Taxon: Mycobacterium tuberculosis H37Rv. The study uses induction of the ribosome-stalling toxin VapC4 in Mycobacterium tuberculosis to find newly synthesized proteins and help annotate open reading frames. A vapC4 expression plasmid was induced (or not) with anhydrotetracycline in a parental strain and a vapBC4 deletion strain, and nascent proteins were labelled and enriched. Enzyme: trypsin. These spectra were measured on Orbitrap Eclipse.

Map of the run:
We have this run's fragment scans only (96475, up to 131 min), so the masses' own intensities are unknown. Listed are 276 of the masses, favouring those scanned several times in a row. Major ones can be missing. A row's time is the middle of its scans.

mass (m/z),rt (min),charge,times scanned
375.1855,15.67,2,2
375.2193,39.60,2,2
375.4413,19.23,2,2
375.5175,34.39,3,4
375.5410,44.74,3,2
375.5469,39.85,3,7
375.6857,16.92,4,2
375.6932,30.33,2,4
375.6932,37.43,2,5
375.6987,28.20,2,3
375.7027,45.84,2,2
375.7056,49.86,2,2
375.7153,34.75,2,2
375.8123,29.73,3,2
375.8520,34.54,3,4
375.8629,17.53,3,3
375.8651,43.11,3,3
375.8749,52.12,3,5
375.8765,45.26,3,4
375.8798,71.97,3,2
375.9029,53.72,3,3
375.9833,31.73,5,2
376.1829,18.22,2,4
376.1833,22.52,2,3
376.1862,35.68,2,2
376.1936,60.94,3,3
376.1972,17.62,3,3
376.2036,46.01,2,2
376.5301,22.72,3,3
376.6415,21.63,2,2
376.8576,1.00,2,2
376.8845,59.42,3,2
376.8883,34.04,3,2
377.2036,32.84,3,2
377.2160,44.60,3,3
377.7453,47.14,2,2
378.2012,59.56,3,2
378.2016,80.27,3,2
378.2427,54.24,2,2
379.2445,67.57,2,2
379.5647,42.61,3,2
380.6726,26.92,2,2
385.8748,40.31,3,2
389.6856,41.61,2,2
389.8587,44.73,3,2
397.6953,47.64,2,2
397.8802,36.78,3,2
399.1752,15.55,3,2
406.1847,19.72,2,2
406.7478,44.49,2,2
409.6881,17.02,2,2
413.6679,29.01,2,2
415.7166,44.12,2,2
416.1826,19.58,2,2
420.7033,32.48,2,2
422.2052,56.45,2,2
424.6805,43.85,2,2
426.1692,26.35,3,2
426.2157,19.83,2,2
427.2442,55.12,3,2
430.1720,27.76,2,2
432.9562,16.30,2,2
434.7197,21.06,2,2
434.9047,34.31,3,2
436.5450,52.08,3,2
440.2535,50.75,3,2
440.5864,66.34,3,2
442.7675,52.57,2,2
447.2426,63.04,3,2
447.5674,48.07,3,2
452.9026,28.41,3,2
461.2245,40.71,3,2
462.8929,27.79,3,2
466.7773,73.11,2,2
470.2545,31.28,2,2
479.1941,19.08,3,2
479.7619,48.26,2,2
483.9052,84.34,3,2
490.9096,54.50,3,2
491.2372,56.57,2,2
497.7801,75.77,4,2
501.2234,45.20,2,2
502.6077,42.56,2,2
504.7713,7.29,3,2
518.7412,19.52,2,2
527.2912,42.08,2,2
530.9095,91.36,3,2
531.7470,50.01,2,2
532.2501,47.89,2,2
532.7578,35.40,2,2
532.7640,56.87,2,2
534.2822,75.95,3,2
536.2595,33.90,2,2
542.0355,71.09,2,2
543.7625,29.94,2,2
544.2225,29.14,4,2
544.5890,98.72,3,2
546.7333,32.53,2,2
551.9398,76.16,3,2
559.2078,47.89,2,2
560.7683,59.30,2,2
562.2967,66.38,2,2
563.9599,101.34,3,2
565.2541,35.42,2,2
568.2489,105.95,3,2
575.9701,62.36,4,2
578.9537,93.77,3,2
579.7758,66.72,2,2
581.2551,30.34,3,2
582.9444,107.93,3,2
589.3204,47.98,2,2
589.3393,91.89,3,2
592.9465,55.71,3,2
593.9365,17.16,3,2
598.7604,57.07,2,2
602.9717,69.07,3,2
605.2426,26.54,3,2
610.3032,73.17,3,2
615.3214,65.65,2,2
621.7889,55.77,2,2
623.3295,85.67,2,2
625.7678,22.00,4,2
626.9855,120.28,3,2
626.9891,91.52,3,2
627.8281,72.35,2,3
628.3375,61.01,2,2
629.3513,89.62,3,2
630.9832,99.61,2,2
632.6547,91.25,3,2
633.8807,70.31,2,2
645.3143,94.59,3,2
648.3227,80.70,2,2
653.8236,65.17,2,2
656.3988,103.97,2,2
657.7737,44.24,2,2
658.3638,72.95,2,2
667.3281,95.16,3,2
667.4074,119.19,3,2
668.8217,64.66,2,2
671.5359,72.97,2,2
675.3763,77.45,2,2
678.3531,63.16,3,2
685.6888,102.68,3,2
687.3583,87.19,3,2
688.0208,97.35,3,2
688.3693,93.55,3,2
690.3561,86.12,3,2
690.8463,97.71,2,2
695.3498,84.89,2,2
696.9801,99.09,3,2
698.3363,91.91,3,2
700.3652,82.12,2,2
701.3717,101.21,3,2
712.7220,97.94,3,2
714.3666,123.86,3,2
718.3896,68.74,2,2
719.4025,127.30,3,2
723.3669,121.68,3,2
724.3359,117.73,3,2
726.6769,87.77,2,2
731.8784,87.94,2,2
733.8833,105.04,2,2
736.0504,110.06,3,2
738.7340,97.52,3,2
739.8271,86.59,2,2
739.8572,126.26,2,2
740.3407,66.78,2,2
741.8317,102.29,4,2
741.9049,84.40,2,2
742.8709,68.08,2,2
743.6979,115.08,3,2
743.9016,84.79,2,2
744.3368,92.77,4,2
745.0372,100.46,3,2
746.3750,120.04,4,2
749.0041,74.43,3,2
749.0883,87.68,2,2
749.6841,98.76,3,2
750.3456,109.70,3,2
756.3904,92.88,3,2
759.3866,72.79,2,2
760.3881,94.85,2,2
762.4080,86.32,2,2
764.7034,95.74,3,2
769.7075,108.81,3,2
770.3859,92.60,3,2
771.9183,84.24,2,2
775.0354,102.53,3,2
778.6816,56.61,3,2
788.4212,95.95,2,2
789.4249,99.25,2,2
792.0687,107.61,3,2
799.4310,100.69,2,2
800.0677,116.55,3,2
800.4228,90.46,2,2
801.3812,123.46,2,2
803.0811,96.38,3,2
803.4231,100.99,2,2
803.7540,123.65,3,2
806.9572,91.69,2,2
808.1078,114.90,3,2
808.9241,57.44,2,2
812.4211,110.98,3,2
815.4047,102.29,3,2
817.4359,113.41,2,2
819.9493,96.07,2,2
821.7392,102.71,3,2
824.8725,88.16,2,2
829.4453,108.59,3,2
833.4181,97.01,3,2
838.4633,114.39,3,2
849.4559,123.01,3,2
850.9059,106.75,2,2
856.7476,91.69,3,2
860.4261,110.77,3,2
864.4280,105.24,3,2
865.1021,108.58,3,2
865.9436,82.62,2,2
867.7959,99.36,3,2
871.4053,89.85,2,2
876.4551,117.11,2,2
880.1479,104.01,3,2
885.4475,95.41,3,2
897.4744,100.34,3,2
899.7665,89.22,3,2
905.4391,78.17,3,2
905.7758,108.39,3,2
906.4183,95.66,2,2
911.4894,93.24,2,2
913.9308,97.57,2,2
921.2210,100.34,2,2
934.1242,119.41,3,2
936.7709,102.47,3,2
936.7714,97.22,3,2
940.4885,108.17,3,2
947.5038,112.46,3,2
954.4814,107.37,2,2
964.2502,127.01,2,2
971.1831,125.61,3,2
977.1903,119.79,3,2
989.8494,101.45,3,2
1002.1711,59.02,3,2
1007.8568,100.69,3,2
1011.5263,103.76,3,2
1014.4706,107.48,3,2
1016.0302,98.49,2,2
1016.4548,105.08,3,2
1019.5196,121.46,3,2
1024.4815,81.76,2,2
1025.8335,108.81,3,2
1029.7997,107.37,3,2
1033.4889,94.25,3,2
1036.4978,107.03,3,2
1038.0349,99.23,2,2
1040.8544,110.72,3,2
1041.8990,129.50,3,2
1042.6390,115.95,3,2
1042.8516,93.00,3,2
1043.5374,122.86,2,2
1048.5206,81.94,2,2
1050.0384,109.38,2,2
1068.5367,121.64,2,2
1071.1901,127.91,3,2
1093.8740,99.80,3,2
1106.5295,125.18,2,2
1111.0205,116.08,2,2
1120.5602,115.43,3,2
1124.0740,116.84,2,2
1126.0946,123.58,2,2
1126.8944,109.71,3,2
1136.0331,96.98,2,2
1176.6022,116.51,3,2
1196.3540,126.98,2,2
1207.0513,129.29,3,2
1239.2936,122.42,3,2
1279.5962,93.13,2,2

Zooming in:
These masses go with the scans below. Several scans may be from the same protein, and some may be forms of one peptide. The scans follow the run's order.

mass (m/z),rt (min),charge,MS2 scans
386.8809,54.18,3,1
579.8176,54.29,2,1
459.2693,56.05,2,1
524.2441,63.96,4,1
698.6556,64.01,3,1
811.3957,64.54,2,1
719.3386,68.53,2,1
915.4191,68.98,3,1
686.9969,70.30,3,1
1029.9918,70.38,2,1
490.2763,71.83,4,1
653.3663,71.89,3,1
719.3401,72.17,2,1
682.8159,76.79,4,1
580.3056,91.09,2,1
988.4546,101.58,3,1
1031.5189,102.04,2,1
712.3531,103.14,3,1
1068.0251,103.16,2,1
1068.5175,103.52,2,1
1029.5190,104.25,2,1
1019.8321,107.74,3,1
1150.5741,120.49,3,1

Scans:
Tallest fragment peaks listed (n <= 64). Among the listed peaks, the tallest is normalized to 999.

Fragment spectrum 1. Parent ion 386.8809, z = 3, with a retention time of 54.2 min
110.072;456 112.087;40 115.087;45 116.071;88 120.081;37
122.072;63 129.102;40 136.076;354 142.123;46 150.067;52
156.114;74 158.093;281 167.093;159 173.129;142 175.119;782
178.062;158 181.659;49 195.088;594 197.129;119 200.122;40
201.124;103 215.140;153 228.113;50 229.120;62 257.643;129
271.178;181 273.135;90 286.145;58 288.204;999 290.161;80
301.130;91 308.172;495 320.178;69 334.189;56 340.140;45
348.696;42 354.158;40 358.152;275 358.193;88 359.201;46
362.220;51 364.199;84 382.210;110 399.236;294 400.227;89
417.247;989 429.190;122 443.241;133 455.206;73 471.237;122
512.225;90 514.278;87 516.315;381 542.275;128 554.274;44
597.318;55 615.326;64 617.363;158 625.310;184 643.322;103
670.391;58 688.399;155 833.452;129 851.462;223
Identified fragments: 288.204 y2, 417.247 y3, 175.119 y1, 195.088 internal-GH, 308.172 b3, 110.072 imm H, 516.315 y4, 136.076 imm Y, 399.236 y3-H2O, 158.093 y1-NH3, 358.152 internal-GHY, 851.462 y7, 625.310 b6-H2O, 271.178 y2-NH3, 167.093 internal-GH-CO, 617.363 y5, 688.399 y6, 173.129 internal-TV-CO, 443.241 a4, 833.452 y7-H2O, 542.275 b5, 471.237 b4, 429.190 internal-GHYA, 201.124 internal-TV, 643.322 b6, 301.130 internal-HY, 273.135 internal-HY-CO, 514.278 a5, 290.161 b3-H2O, 615.326 a6, 229.120 internal-VE, 670.391 y6-H2O, 200.122 y3-H2O(2+), 112.087 imm R-NH3
Shortlist:
* LGHYATVELR (99%)
Protein: Iron-sulfur cluster assembly SufBD family protein Rv1461 (Rv1461, P9WFP7)

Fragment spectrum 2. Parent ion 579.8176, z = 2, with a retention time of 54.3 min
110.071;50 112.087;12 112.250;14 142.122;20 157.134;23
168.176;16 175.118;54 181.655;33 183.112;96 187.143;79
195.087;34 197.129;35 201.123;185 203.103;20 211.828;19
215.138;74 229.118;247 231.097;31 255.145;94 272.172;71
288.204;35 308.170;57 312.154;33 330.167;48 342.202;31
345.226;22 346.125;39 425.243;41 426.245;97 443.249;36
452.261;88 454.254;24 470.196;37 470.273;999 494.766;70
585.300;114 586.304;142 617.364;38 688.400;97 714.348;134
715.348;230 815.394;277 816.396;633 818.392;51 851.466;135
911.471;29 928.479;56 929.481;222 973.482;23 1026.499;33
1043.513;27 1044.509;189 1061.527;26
Same neutral mass as scan 1, at another charge and at about the same time. The peaks in common include that scan's b3, y1, y2, y5, y6 and y7.
Identified fragments: 851.466 y7, 688.400 y6, 494.766 y8(2+), 308.170 b3, 175.118 y1, 110.071 imm H, 617.364 y5, 288.204 y2, 112.087 imm R-NH3
Shortlist:
* LGHYATVELR (90%)
Protein: Iron-sulfur cluster assembly SufBD family protein Rv1461 (Rv1461, P9WFP7)
Likely interfering peptide: LDITEDPTPR, charge 2, m/z 578.80; its peaks: 229.118 b2, 272.172 y2, 342.202 b3, 443.249 b4, 470.273 y4, 585.300 y5, 714.348 y6, 815.394 y7, 928.479 y8

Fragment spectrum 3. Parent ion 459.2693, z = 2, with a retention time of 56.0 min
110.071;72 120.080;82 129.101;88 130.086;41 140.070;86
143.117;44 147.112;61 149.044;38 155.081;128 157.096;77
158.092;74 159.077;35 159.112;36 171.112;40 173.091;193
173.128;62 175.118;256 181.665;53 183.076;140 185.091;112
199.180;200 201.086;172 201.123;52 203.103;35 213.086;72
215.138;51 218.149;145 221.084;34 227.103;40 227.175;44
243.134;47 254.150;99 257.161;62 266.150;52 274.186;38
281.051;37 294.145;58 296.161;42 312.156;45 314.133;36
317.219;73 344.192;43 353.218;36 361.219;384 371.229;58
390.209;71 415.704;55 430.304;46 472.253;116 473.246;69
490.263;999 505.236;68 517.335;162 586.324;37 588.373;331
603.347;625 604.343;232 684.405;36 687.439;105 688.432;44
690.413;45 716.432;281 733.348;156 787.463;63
Identified fragments: 588.373 y6, 517.335 y5, 218.149 y2, 687.439 y7, 129.101 y1-H2O, 317.219 y3, 213.086 b2-H2O, 147.112 y1, 201.123 y2-NH3, 430.304 y4, 312.156 b3-H2O, 130.086 y1-NH3, 203.103 a2
Shortlist:
* ETVASLVAK (99%)
Protein: Acyl-CoA dehydrogenase IpdE2 (ipdE2, I6YCF5)
Likely interfering peptide: EALIESVR, charge 2, m/z 458.76; its peaks: 175.118 y1, 201.086 b2, 274.186 y2, 361.219 y3, 490.263 y4, 603.347 y5, 716.432 y6, 787.463 y7

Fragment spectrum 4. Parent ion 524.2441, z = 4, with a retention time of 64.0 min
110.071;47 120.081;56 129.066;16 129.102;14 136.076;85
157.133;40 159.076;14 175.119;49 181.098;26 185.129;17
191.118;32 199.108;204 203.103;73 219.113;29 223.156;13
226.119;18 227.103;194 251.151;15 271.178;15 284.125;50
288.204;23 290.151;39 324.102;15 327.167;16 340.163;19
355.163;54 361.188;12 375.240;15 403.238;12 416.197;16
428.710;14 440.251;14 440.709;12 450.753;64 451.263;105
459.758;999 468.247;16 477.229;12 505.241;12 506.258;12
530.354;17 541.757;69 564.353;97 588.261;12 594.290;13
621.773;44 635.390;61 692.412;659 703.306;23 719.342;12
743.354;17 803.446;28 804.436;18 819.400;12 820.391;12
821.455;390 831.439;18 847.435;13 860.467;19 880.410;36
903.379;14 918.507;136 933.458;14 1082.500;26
Identified fragments: 136.076 imm Y, 203.103 y2, 541.757 y9(2+), 120.081 imm F, 110.071 imm H, 621.773 y10(2+), 290.151 b3, 191.118 a2, 219.113 b2, 1082.500 y9, 703.306 y11(2+), 340.163 y3, 375.240 a4, 428.710 y7(2+), 403.238 b4, 588.261 y5-H2O, 719.342 y6, 477.229 y4
Shortlist:
* FAAIASGAYC[+57.0215]PEHLEHHPS (90%)
Protein: Conserved protein (Rv1810, O07222)
Likely interfering peptide: GAPEGALYLR, charge 2, m/z 523.79; its peaks: 129.066 b2, 175.119 y1, 226.119 b3, 288.204 y2, 355.163 b4, 564.353 y4, 635.390 y5, 692.412 y6, 821.455 y7, 918.507 y8

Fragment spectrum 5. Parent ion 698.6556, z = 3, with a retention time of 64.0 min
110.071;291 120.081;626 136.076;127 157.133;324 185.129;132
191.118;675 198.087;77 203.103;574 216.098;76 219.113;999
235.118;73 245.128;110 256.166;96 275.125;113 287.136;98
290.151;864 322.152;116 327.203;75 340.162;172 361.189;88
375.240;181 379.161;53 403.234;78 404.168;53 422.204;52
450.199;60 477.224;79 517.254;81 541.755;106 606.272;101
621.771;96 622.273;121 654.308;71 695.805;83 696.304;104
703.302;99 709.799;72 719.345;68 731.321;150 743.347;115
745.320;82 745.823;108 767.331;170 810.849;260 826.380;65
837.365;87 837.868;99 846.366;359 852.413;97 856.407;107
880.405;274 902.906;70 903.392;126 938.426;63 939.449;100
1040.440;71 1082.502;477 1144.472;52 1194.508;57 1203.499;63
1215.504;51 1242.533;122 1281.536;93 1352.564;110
The same neutral mass as scan 4, at another charge and at about the same time. Recurring here: that scan's y2, y3, y4, y6, y9, y9(2+), y10(2+) and y11(2+).
Identified fragments: 219.113 b2, 290.151 b3, 191.118 a2, 120.081 imm F, 203.103 y2, 1082.502 y9, 846.366 y15(2+), 157.133 internal-AI-CO, 110.071 imm H, 810.849 y14(2+), 375.240 a4, 340.162 y3, 767.331 y13(2+), 185.129 internal-AI, 136.076 imm Y, 1242.533 y10, 622.273 y10(2+) isotope, 322.152 y3-H2O, 743.347 internal-PEHLEH, 275.125 internal-HH, 856.407 y7, 541.755 y9(2+), 837.868 y15-H2O(2+) isotope, 703.302 y11(2+), 287.136 internal-ASGA, 621.771 y10(2+), 256.166 internal-AAI, 837.365 y15-H2O(2+), 517.254 internal-HLEH, 477.224 y4, 403.234 b4, 198.087 internal-ASG-H2O, 216.098 internal-ASG, 327.203 internal-AAIA, 235.118 internal-HP, 902.906 y16(2+), 719.345 y6, 938.426 y17(2+), 379.161 internal-SGAY, 404.168 internal-EHH
Shortlist:
* FAAIASGAYC[+57.0215]PEHLEHHPS (99%)
Protein: Conserved protein (Rv1810, O07222)

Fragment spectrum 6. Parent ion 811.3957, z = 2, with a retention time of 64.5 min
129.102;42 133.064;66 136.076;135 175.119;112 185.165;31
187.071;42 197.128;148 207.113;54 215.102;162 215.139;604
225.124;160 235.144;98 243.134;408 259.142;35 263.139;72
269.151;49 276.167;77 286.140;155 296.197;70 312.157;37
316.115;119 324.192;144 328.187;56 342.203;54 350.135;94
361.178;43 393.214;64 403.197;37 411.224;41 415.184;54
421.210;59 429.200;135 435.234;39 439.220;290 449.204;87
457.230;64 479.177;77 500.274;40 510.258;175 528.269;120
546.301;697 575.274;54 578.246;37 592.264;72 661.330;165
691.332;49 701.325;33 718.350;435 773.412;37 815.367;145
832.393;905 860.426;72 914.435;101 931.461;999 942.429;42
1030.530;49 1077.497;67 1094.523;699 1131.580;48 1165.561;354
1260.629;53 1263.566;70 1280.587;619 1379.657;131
Identified fragments: 931.461 y9, 832.393 y8, 1094.523 y10, 546.301 y5, 1280.587 y12, 215.139 a2, 718.350 y7, 243.134 b2, 1165.561 y11, 439.220 b4-H2O, 510.258 b5-H2O, 661.330 y6, 215.102 internal-VD, 225.124 b2-H2O, 286.140 internal-VDA, 815.367 y8-NH3, 324.192 b3-H2O, 136.076 imm Y, 1379.657 y13, 528.269 b5, 175.119 y1, 914.435 y9-NH3, 235.144 internal-YV-CO, 350.135 internal-DAY, 449.204 internal-VDAY, 276.167 y2, 263.139 internal-YV, 1263.566 y12-NH3, 1077.497 y10-NH3, 457.230 b4, 328.187 internal-LVD, 342.203 b3, 691.332 b6, 187.071 internal-DA, 500.274 a5, 259.142 y2-NH3, 701.325 y7-NH3
Shortlist:
* ELVDAYVNGDGNVTR (99%)
Protein: Iron-sulfur cluster assembly SufBD family protein Rv1461 (Rv1461, P9WFP7)

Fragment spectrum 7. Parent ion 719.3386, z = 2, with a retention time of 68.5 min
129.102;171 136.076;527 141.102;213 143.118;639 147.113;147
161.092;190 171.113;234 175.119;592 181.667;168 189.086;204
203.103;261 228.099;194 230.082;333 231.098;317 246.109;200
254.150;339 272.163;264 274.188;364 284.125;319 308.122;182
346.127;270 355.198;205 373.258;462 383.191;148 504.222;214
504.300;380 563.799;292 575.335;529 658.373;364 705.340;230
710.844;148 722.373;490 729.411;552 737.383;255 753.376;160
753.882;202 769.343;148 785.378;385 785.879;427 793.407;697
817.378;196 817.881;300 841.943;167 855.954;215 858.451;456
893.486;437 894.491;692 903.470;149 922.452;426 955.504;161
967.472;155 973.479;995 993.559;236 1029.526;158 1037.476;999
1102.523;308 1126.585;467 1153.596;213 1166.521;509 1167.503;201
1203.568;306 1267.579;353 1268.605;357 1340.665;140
Identified fragments: 1037.476 y9, 973.479 y9-CH4SO, 793.407 y7, 143.118 a2, 175.119 y1, 729.411 y7-CH4SO, 575.335 y5, 1166.521 y10, 722.373 y6, 373.258 y3, 858.451 y8-CH4SO, 922.452 y8, 504.300 y4, 274.188 y2, 658.373 y6-CH4SO, 1267.579 y11, 254.150 b3-H2O, 1102.523 y10-CH4SO, 1203.568 y11-CH4SO, 346.127 internal-TED, 272.163 b3, 171.113 b2, 705.340 y6-NH3, 383.191 b4-H2O
Shortlist:
* GLTEDEAM[+15.9949]AMVVR (99%)
Protein: Iron-sulfur cluster assembly SufBD family protein Rv1461 (Rv1461, P9WFP7)

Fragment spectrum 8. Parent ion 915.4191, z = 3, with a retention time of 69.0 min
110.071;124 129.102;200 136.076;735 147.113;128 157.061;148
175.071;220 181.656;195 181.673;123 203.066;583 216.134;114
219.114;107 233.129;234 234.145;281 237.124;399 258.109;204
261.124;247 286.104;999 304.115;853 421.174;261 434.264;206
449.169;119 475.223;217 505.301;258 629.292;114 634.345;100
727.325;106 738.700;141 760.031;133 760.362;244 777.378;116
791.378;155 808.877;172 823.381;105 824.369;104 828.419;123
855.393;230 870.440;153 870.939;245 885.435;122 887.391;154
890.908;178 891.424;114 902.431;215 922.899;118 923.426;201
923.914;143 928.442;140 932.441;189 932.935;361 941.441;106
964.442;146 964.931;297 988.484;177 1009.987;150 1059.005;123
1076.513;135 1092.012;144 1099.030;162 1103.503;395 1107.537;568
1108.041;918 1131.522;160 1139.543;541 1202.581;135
Identified fragments: 286.104 b3-H2O, 1108.041 y20-CH4SO(2+) isotope, 304.115 b3, 136.076 imm Y, 203.066 b2, 1107.537 y20-CH4SO(2+), 1139.543 y20(2+), 234.145 y2, 505.301 y5, 870.939 y16-CH4SO(2+) isotope, 175.071 a2, 475.223 internal-PYVD, 902.431 y16(2+), 434.264 y4, 129.102 y1-H2O, 870.440 y16-CH4SO(2+), 1076.513 y10, 147.113 y1, 110.071 imm H, 828.419 y8, 449.169 b4-H2O, 216.134 y2-H2O, 634.345 y6
Shortlist:
* SDTYPYVDIREDDVTM[+15.9949]GHEATVSK (90%)
Protein: Iron-sulfur cluster assembly SufBD family protein Rv1461 (Rv1461, P9WFP7)

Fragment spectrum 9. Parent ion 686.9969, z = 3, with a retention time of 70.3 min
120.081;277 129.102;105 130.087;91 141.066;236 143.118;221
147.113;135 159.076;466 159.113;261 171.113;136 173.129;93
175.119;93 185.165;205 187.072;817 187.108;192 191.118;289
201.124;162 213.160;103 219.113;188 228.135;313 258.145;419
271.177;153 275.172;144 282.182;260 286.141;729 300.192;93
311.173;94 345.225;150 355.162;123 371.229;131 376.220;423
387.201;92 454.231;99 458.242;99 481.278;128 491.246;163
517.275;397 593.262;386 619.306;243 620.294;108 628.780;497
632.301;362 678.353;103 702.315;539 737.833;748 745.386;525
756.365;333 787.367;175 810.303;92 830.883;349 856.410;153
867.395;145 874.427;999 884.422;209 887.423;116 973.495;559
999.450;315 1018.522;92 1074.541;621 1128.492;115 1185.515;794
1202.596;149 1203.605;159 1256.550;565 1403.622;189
Identified fragments: 187.072 b2, 1185.515 y11, 737.833 y14(2+), 286.141 b3, 1256.550 y12, 702.315 y13(2+), 628.780 y12(2+), 159.076 a2, 376.220 y4, 258.145 a3, 593.262 y11(2+), 830.883 y16(2+), 756.365 y7, 999.450 y9, 191.118 internal-AF-CO, 120.081 imm F, 159.113 internal-SV-CO, 282.182 internal-VLS-H2O, 619.306 y6, 884.422 y8, 185.165 internal-VL-CO, 187.108 internal-SV, 1403.622 y13, 219.113 internal-AF, 787.367 y15(2+), 491.246 y5, 201.124 y2-NH3, 867.395 y8-NH3, 275.172 y3, 147.113 y1, 371.229 internal-LSVA, 887.423 y17(2+), 1128.492 y10, 129.102 y1-H2O, 213.160 internal-VL, 300.192 internal-VLS, 130.087 y1-NH3
Shortlist:
* GEVLSVAFAGEDQHQDTGAK (99%)
Protein: Iron-sulfur cluster assembly SufBD family protein Rv1461 (Rv1461, P9WFP7)
Likely interfering peptide: GLGATVELDGDVAR, charge 2, m/z 686.86; its peaks: 171.113 b2, 175.119 y1, 228.135 b3, 345.225 y3, 517.275 y5, 632.301 y6, 745.386 y7, 874.427 y8, 973.495 y9, 1074.541 y10, 1202.596 y12

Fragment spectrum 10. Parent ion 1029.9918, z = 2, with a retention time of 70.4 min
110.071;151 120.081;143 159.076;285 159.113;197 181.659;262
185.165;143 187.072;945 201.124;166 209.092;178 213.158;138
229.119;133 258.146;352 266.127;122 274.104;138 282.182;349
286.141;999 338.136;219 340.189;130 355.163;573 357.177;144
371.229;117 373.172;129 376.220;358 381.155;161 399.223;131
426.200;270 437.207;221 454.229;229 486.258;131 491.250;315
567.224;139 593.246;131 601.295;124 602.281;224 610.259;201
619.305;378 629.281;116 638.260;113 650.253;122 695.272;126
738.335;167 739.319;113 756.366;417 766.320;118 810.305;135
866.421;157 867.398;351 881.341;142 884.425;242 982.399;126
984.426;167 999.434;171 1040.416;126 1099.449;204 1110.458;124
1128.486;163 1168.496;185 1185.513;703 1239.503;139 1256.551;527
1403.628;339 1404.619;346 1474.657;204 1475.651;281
Same neutral mass as scan 9, in a different charge state and at about the same time. The peaks in common include scan 9's y5, y6, y7, y8, y10, y11, y12 and y13.
Identified fragments: 286.141 b3, 187.072 b2, 1185.513 y11, 1256.551 y12, 756.366 y7, 619.305 y6, 376.220 y4, 258.146 a3, 867.398 y8-NH3, 1403.628 y13, 491.250 y5, 159.076 a2, 1475.651 y14 isotope, 884.425 y8, 602.281 y6-NH3, 1474.657 y14, 1168.496 y11-NH3, 201.124 y2-NH3, 1128.486 y10, 381.155 internal-DQH, 866.421 y8-H2O, 110.071 imm H, 185.165 internal-VL-CO, 120.081 imm F, 213.158 internal-VL, 274.104 internal-DTG, 229.119 internal-EV, 399.223 b4, 486.258 b5, 601.295 y6-H2O, 266.127 internal-QH, 371.229 a4
Shortlist:
* GEVLSVAFAGEDQHQDTGAK (99%)
Protein: Iron-sulfur cluster assembly SufBD family protein Rv1461 (Rv1461, P9WFP7)

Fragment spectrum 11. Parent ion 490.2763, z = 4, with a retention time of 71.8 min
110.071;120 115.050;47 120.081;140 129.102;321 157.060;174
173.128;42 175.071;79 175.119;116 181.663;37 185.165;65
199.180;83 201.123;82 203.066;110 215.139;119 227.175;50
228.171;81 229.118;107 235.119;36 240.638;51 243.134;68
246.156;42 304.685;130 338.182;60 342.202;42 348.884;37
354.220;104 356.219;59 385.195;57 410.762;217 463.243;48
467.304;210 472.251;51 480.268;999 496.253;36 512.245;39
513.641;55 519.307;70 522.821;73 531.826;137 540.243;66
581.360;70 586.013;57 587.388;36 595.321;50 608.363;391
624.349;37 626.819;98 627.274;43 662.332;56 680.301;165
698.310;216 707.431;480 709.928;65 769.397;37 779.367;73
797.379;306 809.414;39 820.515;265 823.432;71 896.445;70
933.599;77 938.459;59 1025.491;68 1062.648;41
Identified fragments: 480.268 y4, 707.431 y6, 608.363 y5, 797.379 b8, 820.515 y7, 410.762 y7(2+), 698.310 b7, 467.304 y8(2+), 680.301 b7-H2O, 531.826 y9(2+), 304.685 y5(2+), 110.071 imm H, 215.139 internal-EI-CO, 175.119 y1, 203.066 b2, 229.118 internal-VE, 354.220 y6(2+), 199.180 internal-II-CO, 201.123 internal-SL, 228.171 internal-VK, 175.071 a2, 933.599 y8, 522.821 y9-H2O(2+), 779.367 b8-H2O, 519.307 y14(3+), 581.360 y10(2+), 896.445 b9, 243.134 internal-EI, 1025.491 b10, 540.243 b5, 709.928 y13(2+), 338.182 internal-SLH, 356.219 internal-EII, 586.013 y16(3+), 240.638 y4(2+), 227.175 internal-II, 463.243 y4-NH3, 627.274 b6, 173.128 internal-SL-CO, 342.202 internal-VEI, 246.156 y2, 1062.648 y9, 512.245 a5, 624.349 y17(3+), 235.119 internal-PH
Shortlist:
* SDSLHSAVVEIIVKPHAR (99%)
Protein: Iron-sulfur cluster assembly SufBD family protein Rv1461 (Rv1461, P9WFP7)

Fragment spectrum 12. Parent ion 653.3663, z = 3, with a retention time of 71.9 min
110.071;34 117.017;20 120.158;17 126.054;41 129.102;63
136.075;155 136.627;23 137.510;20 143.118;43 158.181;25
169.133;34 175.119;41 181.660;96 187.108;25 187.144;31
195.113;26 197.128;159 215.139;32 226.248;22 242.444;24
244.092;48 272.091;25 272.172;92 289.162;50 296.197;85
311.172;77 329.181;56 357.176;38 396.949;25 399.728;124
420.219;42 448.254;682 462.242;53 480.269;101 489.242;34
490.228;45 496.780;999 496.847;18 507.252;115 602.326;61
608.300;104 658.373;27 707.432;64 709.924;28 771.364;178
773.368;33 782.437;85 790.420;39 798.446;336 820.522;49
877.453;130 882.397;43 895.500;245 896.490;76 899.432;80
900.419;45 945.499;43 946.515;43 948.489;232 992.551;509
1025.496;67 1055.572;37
The same neutral mass as scan 11, in a different charge state and at about the same time. Recurring here: scan 11's b10, y1, y4, y6, y7 and y13(2+).
Identified fragments: 480.269 y4, 1025.496 b10, 707.432 y6, 820.522 y7, 175.119 y1, 110.071 imm H, 709.924 y13(2+), 272.091 b3-H2O
Shortlist:
* SDSLHSAVVEIIVKPHAR (90%)
Protein: Iron-sulfur cluster assembly SufBD family protein Rv1461 (Rv1461, P9WFP7)
Likely interfering peptide: LTVPPPVIAENR, charge 2, m/z 653.38; its peaks: 215.139 b2, 289.162 y2, 489.242 y4, 602.326 y5, 798.446 y7, 895.500 y8, 992.551 y9

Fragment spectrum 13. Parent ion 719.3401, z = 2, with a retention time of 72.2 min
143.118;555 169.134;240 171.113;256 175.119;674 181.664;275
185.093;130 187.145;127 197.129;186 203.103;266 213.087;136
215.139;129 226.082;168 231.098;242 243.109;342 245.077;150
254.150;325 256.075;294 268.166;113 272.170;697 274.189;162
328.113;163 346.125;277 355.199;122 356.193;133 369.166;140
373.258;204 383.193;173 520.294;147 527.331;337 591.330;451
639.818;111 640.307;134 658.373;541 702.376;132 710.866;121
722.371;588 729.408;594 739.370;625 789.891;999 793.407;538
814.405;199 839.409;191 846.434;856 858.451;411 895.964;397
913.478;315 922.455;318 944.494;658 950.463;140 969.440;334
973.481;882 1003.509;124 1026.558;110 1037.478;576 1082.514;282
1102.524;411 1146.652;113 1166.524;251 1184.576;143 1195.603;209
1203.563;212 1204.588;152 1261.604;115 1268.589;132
Same precursor as scan 7, but 4 min later. A modification may sit on another residue here, which would move the fragments between the two sites. Shared peaks include that scan's y1, y2, y3, y6, y7, y8, y9 and y10.
Identified fragments: 973.481 y9-CH4SO, 175.119 y1, 729.408 y7-CH4SO, 722.371 y6, 1037.478 y9, 143.118 a2, 658.373 y6-CH4SO, 793.407 y7, 591.330 y5, 1102.524 y10-CH4SO, 858.451 y8-CH4SO, 527.331 y5-CH4SO, 254.150 b3-H2O, 922.455 y8, 346.125 internal-TED, 171.113 b2, 1166.524 y10, 373.258 y3, 383.193 b4-H2O, 328.113 internal-TED-H2O, 274.189 y2, 520.294 y4
Shortlist:
* GLTEDEAMAM[+15.9949]VVR (99%)
Protein: Iron-sulfur cluster assembly SufBD family protein Rv1461 (Rv1461, P9WFP7)
Likely interfering peptide: NQLLDDVSGGYTR, charge 2, m/z 719.35; its peaks: 243.109 b2, 356.193 b3, 640.307 y6, 1082.514 y10, 1195.603 y11

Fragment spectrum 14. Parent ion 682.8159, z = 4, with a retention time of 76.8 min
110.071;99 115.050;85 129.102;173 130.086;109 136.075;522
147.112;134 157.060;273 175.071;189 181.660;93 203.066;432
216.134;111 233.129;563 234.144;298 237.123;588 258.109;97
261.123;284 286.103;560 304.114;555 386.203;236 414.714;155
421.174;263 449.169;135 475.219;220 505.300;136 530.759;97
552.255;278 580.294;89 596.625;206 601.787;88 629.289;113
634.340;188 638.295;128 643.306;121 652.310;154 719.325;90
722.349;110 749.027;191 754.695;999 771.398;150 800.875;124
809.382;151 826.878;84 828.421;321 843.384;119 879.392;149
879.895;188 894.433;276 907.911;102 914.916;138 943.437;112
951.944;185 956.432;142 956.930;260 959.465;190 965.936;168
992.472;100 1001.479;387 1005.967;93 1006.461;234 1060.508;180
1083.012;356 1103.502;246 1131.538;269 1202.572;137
Against scan 8, this peptide measures about 16.00 Da lighter. Recurring here: scan 8's b2, b3, y1, y2, y5, y6 and y8. Moved by the same mass, divided by the ion's charge: scan 8's y10 to 1060.508, y16(2+) to 894.433, y20(2+) to 1131.538.
Identified fragments: 754.695 y20(3+), 233.129 internal-YP-CO, 286.103 b3-H2O, 304.114 b3, 136.075 imm Y, 203.066 b2, 1001.479 y18(2+), 1083.012 y19(2+), 828.421 y8, 234.144 y2, 261.123 internal-YP, 894.433 y16(2+), 1131.538 y20(2+), 386.203 y7(2+), 475.219 internal-PYVD, 596.625 y16(3+), 959.465 y9, 175.071 a2, 634.340 y6, 951.944 y17(2+), 1060.508 y10, 129.102 y1-H2O, 414.714 y8(2+), 771.398 y7, 505.300 y5, 449.169 b4-H2O, 147.112 y1, 629.289 y12-NH3(2+), 943.437 y17-NH3(2+), 216.134 y2-H2O, 722.349 y19(3+), 130.086 y1-NH3, 992.472 y18-H2O(2+), 110.071 imm H, 530.759 y10(2+), 580.294 y11(2+)
Shortlist:
* SDTYPYVDIREDDVTMGHEATVSK (99%)
Protein: Iron-sulfur cluster assembly SufBD family protein Rv1461 (Rv1461, P9WFP7)

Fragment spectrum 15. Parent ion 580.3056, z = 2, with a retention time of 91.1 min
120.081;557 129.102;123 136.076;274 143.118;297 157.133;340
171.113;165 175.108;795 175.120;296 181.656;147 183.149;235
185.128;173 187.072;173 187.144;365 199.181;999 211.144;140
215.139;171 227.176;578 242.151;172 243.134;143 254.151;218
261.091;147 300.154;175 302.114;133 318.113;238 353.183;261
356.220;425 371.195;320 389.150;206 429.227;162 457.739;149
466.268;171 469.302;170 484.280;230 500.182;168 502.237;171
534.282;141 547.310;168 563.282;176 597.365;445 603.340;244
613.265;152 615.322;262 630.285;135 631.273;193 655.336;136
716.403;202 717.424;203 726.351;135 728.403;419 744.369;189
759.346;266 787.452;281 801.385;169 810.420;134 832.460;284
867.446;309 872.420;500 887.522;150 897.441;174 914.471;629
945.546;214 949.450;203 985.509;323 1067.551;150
Identified fragments: 199.181 a2, 175.108 y2, 914.471 b8, 227.176 b2, 597.365 b5, 356.220 b3, 728.403 b6, 985.509 b9, 371.195 internal-ELQ, 353.183 internal-ELQ-H2O, 318.113 internal-MEG, 484.280 internal-IELQ, 389.150 internal-QME, 897.441 b8-NH3, 502.237 internal-ELQM, 469.302 b4, 1067.551 b10-NH3
Shortlist:
* LIELQMEGAVG (99%)
Protein: Iron-sulfur cluster assembly SufBD family protein Rv1461 (Rv1461, P9WFP7)

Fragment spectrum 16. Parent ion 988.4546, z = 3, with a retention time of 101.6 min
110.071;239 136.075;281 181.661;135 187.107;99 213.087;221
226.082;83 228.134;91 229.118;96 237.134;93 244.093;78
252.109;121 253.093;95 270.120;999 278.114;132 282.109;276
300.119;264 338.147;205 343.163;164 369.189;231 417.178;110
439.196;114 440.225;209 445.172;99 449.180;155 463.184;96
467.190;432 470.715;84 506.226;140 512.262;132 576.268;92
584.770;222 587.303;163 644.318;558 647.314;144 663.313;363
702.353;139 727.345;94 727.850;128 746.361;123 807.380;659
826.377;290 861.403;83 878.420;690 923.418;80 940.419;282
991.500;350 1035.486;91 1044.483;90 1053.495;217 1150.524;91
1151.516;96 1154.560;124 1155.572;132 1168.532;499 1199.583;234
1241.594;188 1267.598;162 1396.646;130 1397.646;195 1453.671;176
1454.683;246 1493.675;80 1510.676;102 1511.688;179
Identified fragments: 270.120 y2, 878.420 y8, 807.380 y7, 644.318 y6, 1168.532 b10, 467.190 b4, 663.313 b6, 991.500 y9, 826.377 b7, 940.419 b8, 136.075 imm Y, 282.109 internal-PDS-H2O, 300.119 internal-PDS, 1454.683 y13 isotope, 110.071 imm H, 369.189 y3, 584.770 b10(2+), 213.087 internal-PD, 1053.495 b9, 440.225 y4, 338.147 b3, 1397.646 b12 isotope, 1241.594 y11, 1511.688 b13 isotope, 1453.671 y13, 343.163 internal-NLD, 587.303 y5, 1267.598 b11, 449.180 b4-H2O, 506.226 internal-YNLD, 278.114 internal-YN, 1155.572 y10 isotope, 1396.646 b12, 727.850 y13(2+) isotope, 1154.560 y10, 252.109 y2-H2O, 439.196 a4, 1510.676 b13, 1151.516 b10-NH3, 229.118 internal-LD, 463.184 internal-PDSY, 253.093 y2-NH3, 727.345 y13(2+), 237.134 internal-VH, 576.268 internal-PDSYL, 228.134 internal-NL, 1150.524 b10-H2O, 1035.486 b9-H2O, 470.715 b8(2+), 861.403 y8-NH3, 226.082 internal-EN-H2O, 1493.675 b13-NH3, 244.093 internal-EN
Shortlist:
* EAHEPVYNLDVENPDSYLAYGFAVHN (99%)
Protein: Iron-sulfur cluster assembly SufBD family protein Rv1461 (Rv1461, P9WFP7)

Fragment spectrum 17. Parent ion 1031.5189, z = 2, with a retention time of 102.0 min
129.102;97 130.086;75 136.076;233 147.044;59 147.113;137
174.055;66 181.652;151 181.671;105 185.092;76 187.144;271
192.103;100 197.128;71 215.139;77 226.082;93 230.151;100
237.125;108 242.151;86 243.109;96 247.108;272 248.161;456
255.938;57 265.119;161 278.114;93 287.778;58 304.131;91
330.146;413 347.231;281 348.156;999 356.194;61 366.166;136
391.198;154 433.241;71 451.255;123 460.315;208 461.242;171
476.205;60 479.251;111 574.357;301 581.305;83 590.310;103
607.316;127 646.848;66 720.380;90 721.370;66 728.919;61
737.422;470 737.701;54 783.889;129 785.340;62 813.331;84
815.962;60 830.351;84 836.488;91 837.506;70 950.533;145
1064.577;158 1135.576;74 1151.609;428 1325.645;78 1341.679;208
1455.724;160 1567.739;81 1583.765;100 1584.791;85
Identified fragments: 348.156 b3-H2O, 737.422 y6, 248.161 y2, 1151.609 y10, 574.357 y5, 347.231 y3, 247.108 b2-H2O, 187.144 internal-TI-CO, 136.076 imm Y, 1341.679 y11, 460.315 y4, 461.242 b4-H2O, 265.119 b2, 1455.724 y12, 1064.577 y9, 391.198 internal-YNL, 950.533 y8, 147.113 y1, 366.166 b3, 783.889 y13-NH3(2+), 607.316 b5, 451.255 a4, 479.251 b4, 237.125 a2, 230.151 y2-H2O, 129.102 y1-H2O, 243.109 internal-QN, 278.114 internal-W[+3.9949]S, 836.488 y7, 242.151 internal-IQ, 215.139 internal-TI, 130.086 y1-NH3, 197.128 internal-TI-H2O, 356.194 internal-IQN
Shortlist:
* YTTIQNW[+3.9949]SNNVYNLVTK (90%)
Protein: Iron-sulfur cluster assembly SufBD family protein Rv1461 (Rv1461, P9WFP7)

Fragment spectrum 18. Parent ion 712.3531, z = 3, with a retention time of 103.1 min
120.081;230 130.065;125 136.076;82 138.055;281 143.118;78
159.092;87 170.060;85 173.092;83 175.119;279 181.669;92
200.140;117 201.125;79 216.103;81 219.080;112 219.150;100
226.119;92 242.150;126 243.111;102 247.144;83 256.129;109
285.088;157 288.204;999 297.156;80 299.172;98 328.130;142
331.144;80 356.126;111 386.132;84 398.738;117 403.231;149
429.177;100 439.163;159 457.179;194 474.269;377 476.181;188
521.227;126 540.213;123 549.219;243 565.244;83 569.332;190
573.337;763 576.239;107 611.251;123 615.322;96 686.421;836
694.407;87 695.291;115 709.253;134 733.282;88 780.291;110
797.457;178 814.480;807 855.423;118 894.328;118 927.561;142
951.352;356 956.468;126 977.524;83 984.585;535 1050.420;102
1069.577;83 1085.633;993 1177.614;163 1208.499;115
Identified fragments: 288.204 y2, 1085.633 y10, 686.421 y6, 814.480 y7, 573.337 y5, 984.585 y9, 474.269 y4, 951.352 b9, 175.119 y1, 549.219 b5, 797.457 y7-NH3, 403.231 y3, 927.561 y8, 709.253 b6, 242.150 internal-LQ, 521.227 a5, 894.328 b8, 398.738 y7-H2O(2+), 1208.499 b12, 219.080 b2, 780.291 b7, 1050.420 b10, 243.111 internal-ANG, 299.172 internal-GLQ, 331.144 internal-C[+57.0215]GL, 201.125 internal-VT
Shortlist:
* AM[+15.9949]C[+57.0215]GLC[+57.0215]ANGVTGLQLVADLR (99%)
Protein: Conserved protein (Rv1810, O07222)

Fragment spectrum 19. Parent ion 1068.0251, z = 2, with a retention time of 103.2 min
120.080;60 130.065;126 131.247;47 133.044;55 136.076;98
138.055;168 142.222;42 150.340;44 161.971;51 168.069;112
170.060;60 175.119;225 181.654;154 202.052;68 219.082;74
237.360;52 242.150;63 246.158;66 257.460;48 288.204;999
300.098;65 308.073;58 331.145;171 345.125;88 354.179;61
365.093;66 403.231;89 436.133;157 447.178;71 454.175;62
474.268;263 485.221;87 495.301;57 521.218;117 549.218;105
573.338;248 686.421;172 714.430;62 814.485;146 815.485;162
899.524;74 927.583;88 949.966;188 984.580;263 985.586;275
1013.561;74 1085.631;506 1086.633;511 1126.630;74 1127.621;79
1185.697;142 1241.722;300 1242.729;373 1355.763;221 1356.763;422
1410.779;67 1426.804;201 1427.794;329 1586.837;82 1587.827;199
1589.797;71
Same neutral mass as scan 18, at another charge and at about the same time. The peaks in common include that scan's y2, y3, y4, y5, y6, y7, y9 and y10.
Identified fragments: 288.204 y2, 1086.633 y10 isotope, 1085.631 y10, 1242.729 y12 isotope, 1241.722 y12, 985.586 y9 isotope, 984.580 y9, 474.268 y4, 573.338 y5, 175.119 y1, 1355.763 y13, 1426.804 y14, 686.421 y6, 331.145 internal-C[+57.0215]GL, 436.133 b4, 814.485 y7, 521.218 a5, 549.218 b5, 403.231 y3, 485.221 b5-CH4SO, 1586.837 y15, 219.082 b2, 365.093 internal-M[+15.9949]C[+57.0215]G, 242.150 internal-LQ, 308.073 internal-M[+15.9949]C[+57.0215], 133.044 imm C(cam)
Shortlist:
* AM[+15.9949]C[+57.0215]GLC[+57.0215]ANGVTGLQLVADLR (99%)
Protein: Conserved protein (Rv1810, O07222)

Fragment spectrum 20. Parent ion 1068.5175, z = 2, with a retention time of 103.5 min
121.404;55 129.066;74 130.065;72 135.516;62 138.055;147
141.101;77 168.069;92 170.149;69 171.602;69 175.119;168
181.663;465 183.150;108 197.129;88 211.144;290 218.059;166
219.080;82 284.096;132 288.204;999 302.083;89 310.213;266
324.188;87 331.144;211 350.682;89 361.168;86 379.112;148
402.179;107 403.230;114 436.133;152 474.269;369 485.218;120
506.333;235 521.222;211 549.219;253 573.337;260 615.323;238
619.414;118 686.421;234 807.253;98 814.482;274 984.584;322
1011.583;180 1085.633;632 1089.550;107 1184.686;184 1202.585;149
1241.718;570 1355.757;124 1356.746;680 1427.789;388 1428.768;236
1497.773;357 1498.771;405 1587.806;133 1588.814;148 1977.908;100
Relative to scan 18, this peptide measures about 0.98 Da heavier. The peaks in common include scan 18's y2, y3, y4, y5, y6, y7, y9 and y10.
Identified fragments: 288.204 y2, 1356.746 y13, 1085.633 y10, 1241.718 y12, 1427.789 y14, 474.269 y4, 984.584 y9, 814.482 y7, 573.337 y5, 549.219 b5, 686.421 y6, 521.222 a5, 331.144 internal-C[+57.0215]GL, 175.119 y1, 218.059 internal-C[+57.0215]G, 436.133 b4, 1588.814 y15 isotope, 379.112 b3, 1587.806 y15, 485.218 b5-CH4SO, 403.230 y3, 402.179 internal-GLC[+57.0215]A, 219.080 b2
Shortlist:
* AM[+15.9949]C[+57.0215]GLC[+57.0215]AN[+0.9840]GVTGLQLVADLR (98%)
Protein: Conserved protein (Rv1810, O07222)

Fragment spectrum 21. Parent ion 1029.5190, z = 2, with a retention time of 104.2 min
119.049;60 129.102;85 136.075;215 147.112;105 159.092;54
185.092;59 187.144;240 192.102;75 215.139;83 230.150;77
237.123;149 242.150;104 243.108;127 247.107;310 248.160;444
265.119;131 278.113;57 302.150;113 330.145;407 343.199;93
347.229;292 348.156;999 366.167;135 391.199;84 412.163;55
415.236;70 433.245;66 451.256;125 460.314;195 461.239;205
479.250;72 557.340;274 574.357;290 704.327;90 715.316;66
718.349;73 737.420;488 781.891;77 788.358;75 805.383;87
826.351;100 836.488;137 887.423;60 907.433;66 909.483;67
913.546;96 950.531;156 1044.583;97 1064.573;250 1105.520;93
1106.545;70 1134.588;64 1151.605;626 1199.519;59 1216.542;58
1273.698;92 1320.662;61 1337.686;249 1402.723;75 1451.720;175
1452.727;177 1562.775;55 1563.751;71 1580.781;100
Compared with scan 17, the neutral mass is about 4.00 Da lighter. The peaks in common include scan 17's y3, y4, y5, y6, y7, y8, y9 and y10. Shifted by that mass: scan 17's y11 to 1337.686, y12 to 1451.720.
Identified fragments: 348.156 b3-H2O, 1151.605 y10, 737.420 y6, 248.160 y2, 247.107 b2-H2O, 347.229 y3, 574.357 y5, 1064.573 y9, 1337.686 y11, 187.144 internal-TI-CO, 136.075 imm Y, 461.239 b4-H2O, 460.314 y4, 1452.727 y12 isotope, 1451.720 y12, 950.531 y8, 237.123 a2, 836.488 y7, 366.167 b3, 265.119 b2, 243.108 internal-QN, 451.256 a4, 147.112 y1, 242.150 internal-IQ, 343.199 internal-TIQ, 704.327 b6-NH3, 129.102 y1-H2O, 391.199 internal-YNL, 215.139 internal-TI, 230.150 y2-H2O, 781.891 y13-NH3(2+), 479.250 b4, 907.433 b7, 1134.588 y10-NH3, 1320.662 y11-NH3, 278.113 internal-YN, 159.092 imm W
Shortlist:
* YTTIQNWSNNVYNLVTK (99%)
Protein: Iron-sulfur cluster assembly SufBD family protein Rv1461 (Rv1461, P9WFP7)

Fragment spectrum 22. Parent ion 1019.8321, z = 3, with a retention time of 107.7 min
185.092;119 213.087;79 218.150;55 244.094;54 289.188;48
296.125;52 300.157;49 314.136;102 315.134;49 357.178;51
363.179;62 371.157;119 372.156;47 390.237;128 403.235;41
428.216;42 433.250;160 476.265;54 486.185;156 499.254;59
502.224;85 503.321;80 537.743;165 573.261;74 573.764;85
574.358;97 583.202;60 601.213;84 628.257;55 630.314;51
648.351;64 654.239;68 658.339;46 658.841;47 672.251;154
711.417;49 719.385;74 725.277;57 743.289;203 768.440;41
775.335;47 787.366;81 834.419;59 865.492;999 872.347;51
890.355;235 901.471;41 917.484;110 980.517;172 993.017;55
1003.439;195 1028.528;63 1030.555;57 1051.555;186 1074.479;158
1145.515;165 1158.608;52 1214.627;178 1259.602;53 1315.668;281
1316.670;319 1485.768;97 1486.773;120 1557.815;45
Identified fragments: 865.492 y9, 1316.670 y13 isotope, 1315.668 y13, 890.355 b9, 743.289 b8, 1003.439 b10, 1051.555 y11, 1214.627 y12, 980.517 y10, 1145.515 b12, 433.250 y9(2+), 1074.479 b11, 486.185 b5, 672.251 b7, 390.237 y4, 1486.773 y15 isotope, 185.092 a2, 371.157 b4, 314.136 b3, 574.358 y6, 1485.768 y15, 601.213 b6, 503.321 y5, 213.087 b2, 654.239 b7-H2O, 363.179 internal-PGHA, 583.202 b6-H2O, 834.419 y17-NH3(2+), 725.277 b8-H2O, 218.150 y2, 244.094 internal-DQ, 476.265 internal-PGHAI, 296.125 b3-H2O, 357.178 internal-LDQ, 872.347 b9-H2O, 711.417 y7, 300.157 internal-ALD, 289.188 y3, 658.841 y13(2+) isotope, 658.339 y13(2+), 428.216 internal-ALDQ, 768.440 y8, 403.235 internal-AAFL
Shortlist:
* DPTGDDAAFLAALDQAGITYADPGHAITAAK (80%)
* PDTGDDAAFLAALDQAGITYADPGHAITAAK (15%)
Protein: Conserved protein (Rv1810, O07222), if the peptide is right

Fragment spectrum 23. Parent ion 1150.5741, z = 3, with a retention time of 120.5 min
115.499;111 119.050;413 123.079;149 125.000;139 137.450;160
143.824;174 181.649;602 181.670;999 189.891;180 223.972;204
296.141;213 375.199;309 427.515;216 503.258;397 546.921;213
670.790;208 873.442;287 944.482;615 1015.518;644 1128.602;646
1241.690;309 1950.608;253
Identified fragments: 1128.602 y11, 1015.518 y10, 944.482 y9, 503.258 y5, 1241.690 y12, 375.199 y3, 873.442 y8
Shortlist:
* LQSEETEPLC[+57.0215]PDPGIADTAAILLAAEQIGAAER (60%)
Protein: Acyl-CoA dehydrogenase IpdE2 (ipdE2, I6YCF5), if the peptide is right

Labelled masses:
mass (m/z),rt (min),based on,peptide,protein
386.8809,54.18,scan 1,LGHYATVELR,Rv1461
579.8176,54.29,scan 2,LGHYATVELR,Rv1461
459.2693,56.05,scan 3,ETVASLVAK,ipdE2
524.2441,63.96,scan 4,FAAIASGAYC[+57.0215]PEHLEHHPS,Conserved protein (O07222)
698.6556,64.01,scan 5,FAAIASGAYC[+57.0215]PEHLEHHPS,Conserved protein (O07222)
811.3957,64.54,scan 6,ELVDAYVNGDGNVTR,Rv1461
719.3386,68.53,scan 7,GLTEDEAM[+15.9949]AMVVR,Rv1461
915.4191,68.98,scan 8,SDTYPYVDIREDDVTM[+15.9949]GHEATVSK,Rv1461
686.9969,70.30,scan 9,GEVLSVAFAGEDQHQDTGAK,Rv1461
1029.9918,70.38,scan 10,GEVLSVAFAGEDQHQDTGAK,Rv1461
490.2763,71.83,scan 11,SDSLHSAVVEIIVKPHAR,Rv1461
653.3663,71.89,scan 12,SDSLHSAVVEIIVKPHAR,Rv1461
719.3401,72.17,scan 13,GLTEDEAMAM[+15.9949]VVR,Rv1461
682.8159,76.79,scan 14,SDTYPYVDIREDDVTMGHEATVSK,Rv1461
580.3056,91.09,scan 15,LIELQMEGAVG,Rv1461
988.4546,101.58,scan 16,EAHEPVYNLDVENPDSYLAYGFAVHN,Rv1461
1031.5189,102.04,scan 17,YTTIQNW[+3.9949]SNNVYNLVTK,Rv1461
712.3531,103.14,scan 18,AM[+15.9949]C[+57.0215]GLC[+57.0215]ANGVTGLQLVADLR,Conserved protein (O07222)
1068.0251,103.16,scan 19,AM[+15.9949]C[+57.0215]GLC[+57.0215]ANGVTGLQLVADLR,Conserved protein (O07222)
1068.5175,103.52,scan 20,AM[+15.9949]C[+57.0215]GLC[+57.0215]AN[+0.9840]GVTGLQLVADLR,Conserved protein (O07222)
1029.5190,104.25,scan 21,YTTIQNWSNNVYNLVTK,Rv1461
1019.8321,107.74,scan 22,DPTGDDAAFLAALDQAGITYADPGHAITAAK (uncertain),"Conserved protein (O07222), if the peptide is right"
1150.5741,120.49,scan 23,LQSEETEPLC[+57.0215]PDPGIADTAAILLAAEQIGAAER (uncertain),"ipdE2, if the peptide is right"

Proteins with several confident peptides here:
- Scans 1, 2, 6, 7, 8, 9, 10, 11, 12, 13, 14, 15, 16, 17 and 21: 9 peptides of Iron-sulfur cluster assembly SufBD family protein Rv1461 (Rv1461, P9WFP7). These scans cover residues 485-499, 526-535, 586-611, 619-636, 639-655, 692-711, 767-790, 803-815 and 836-846 of its 846 residues.
- Scans 4, 5, 18, 19 and 20: 2 peptides of Conserved protein (Rv1810, O07222). These scans cover residues 67-86 and 100-118 of its 118 residues. Scan 22 may belong here too.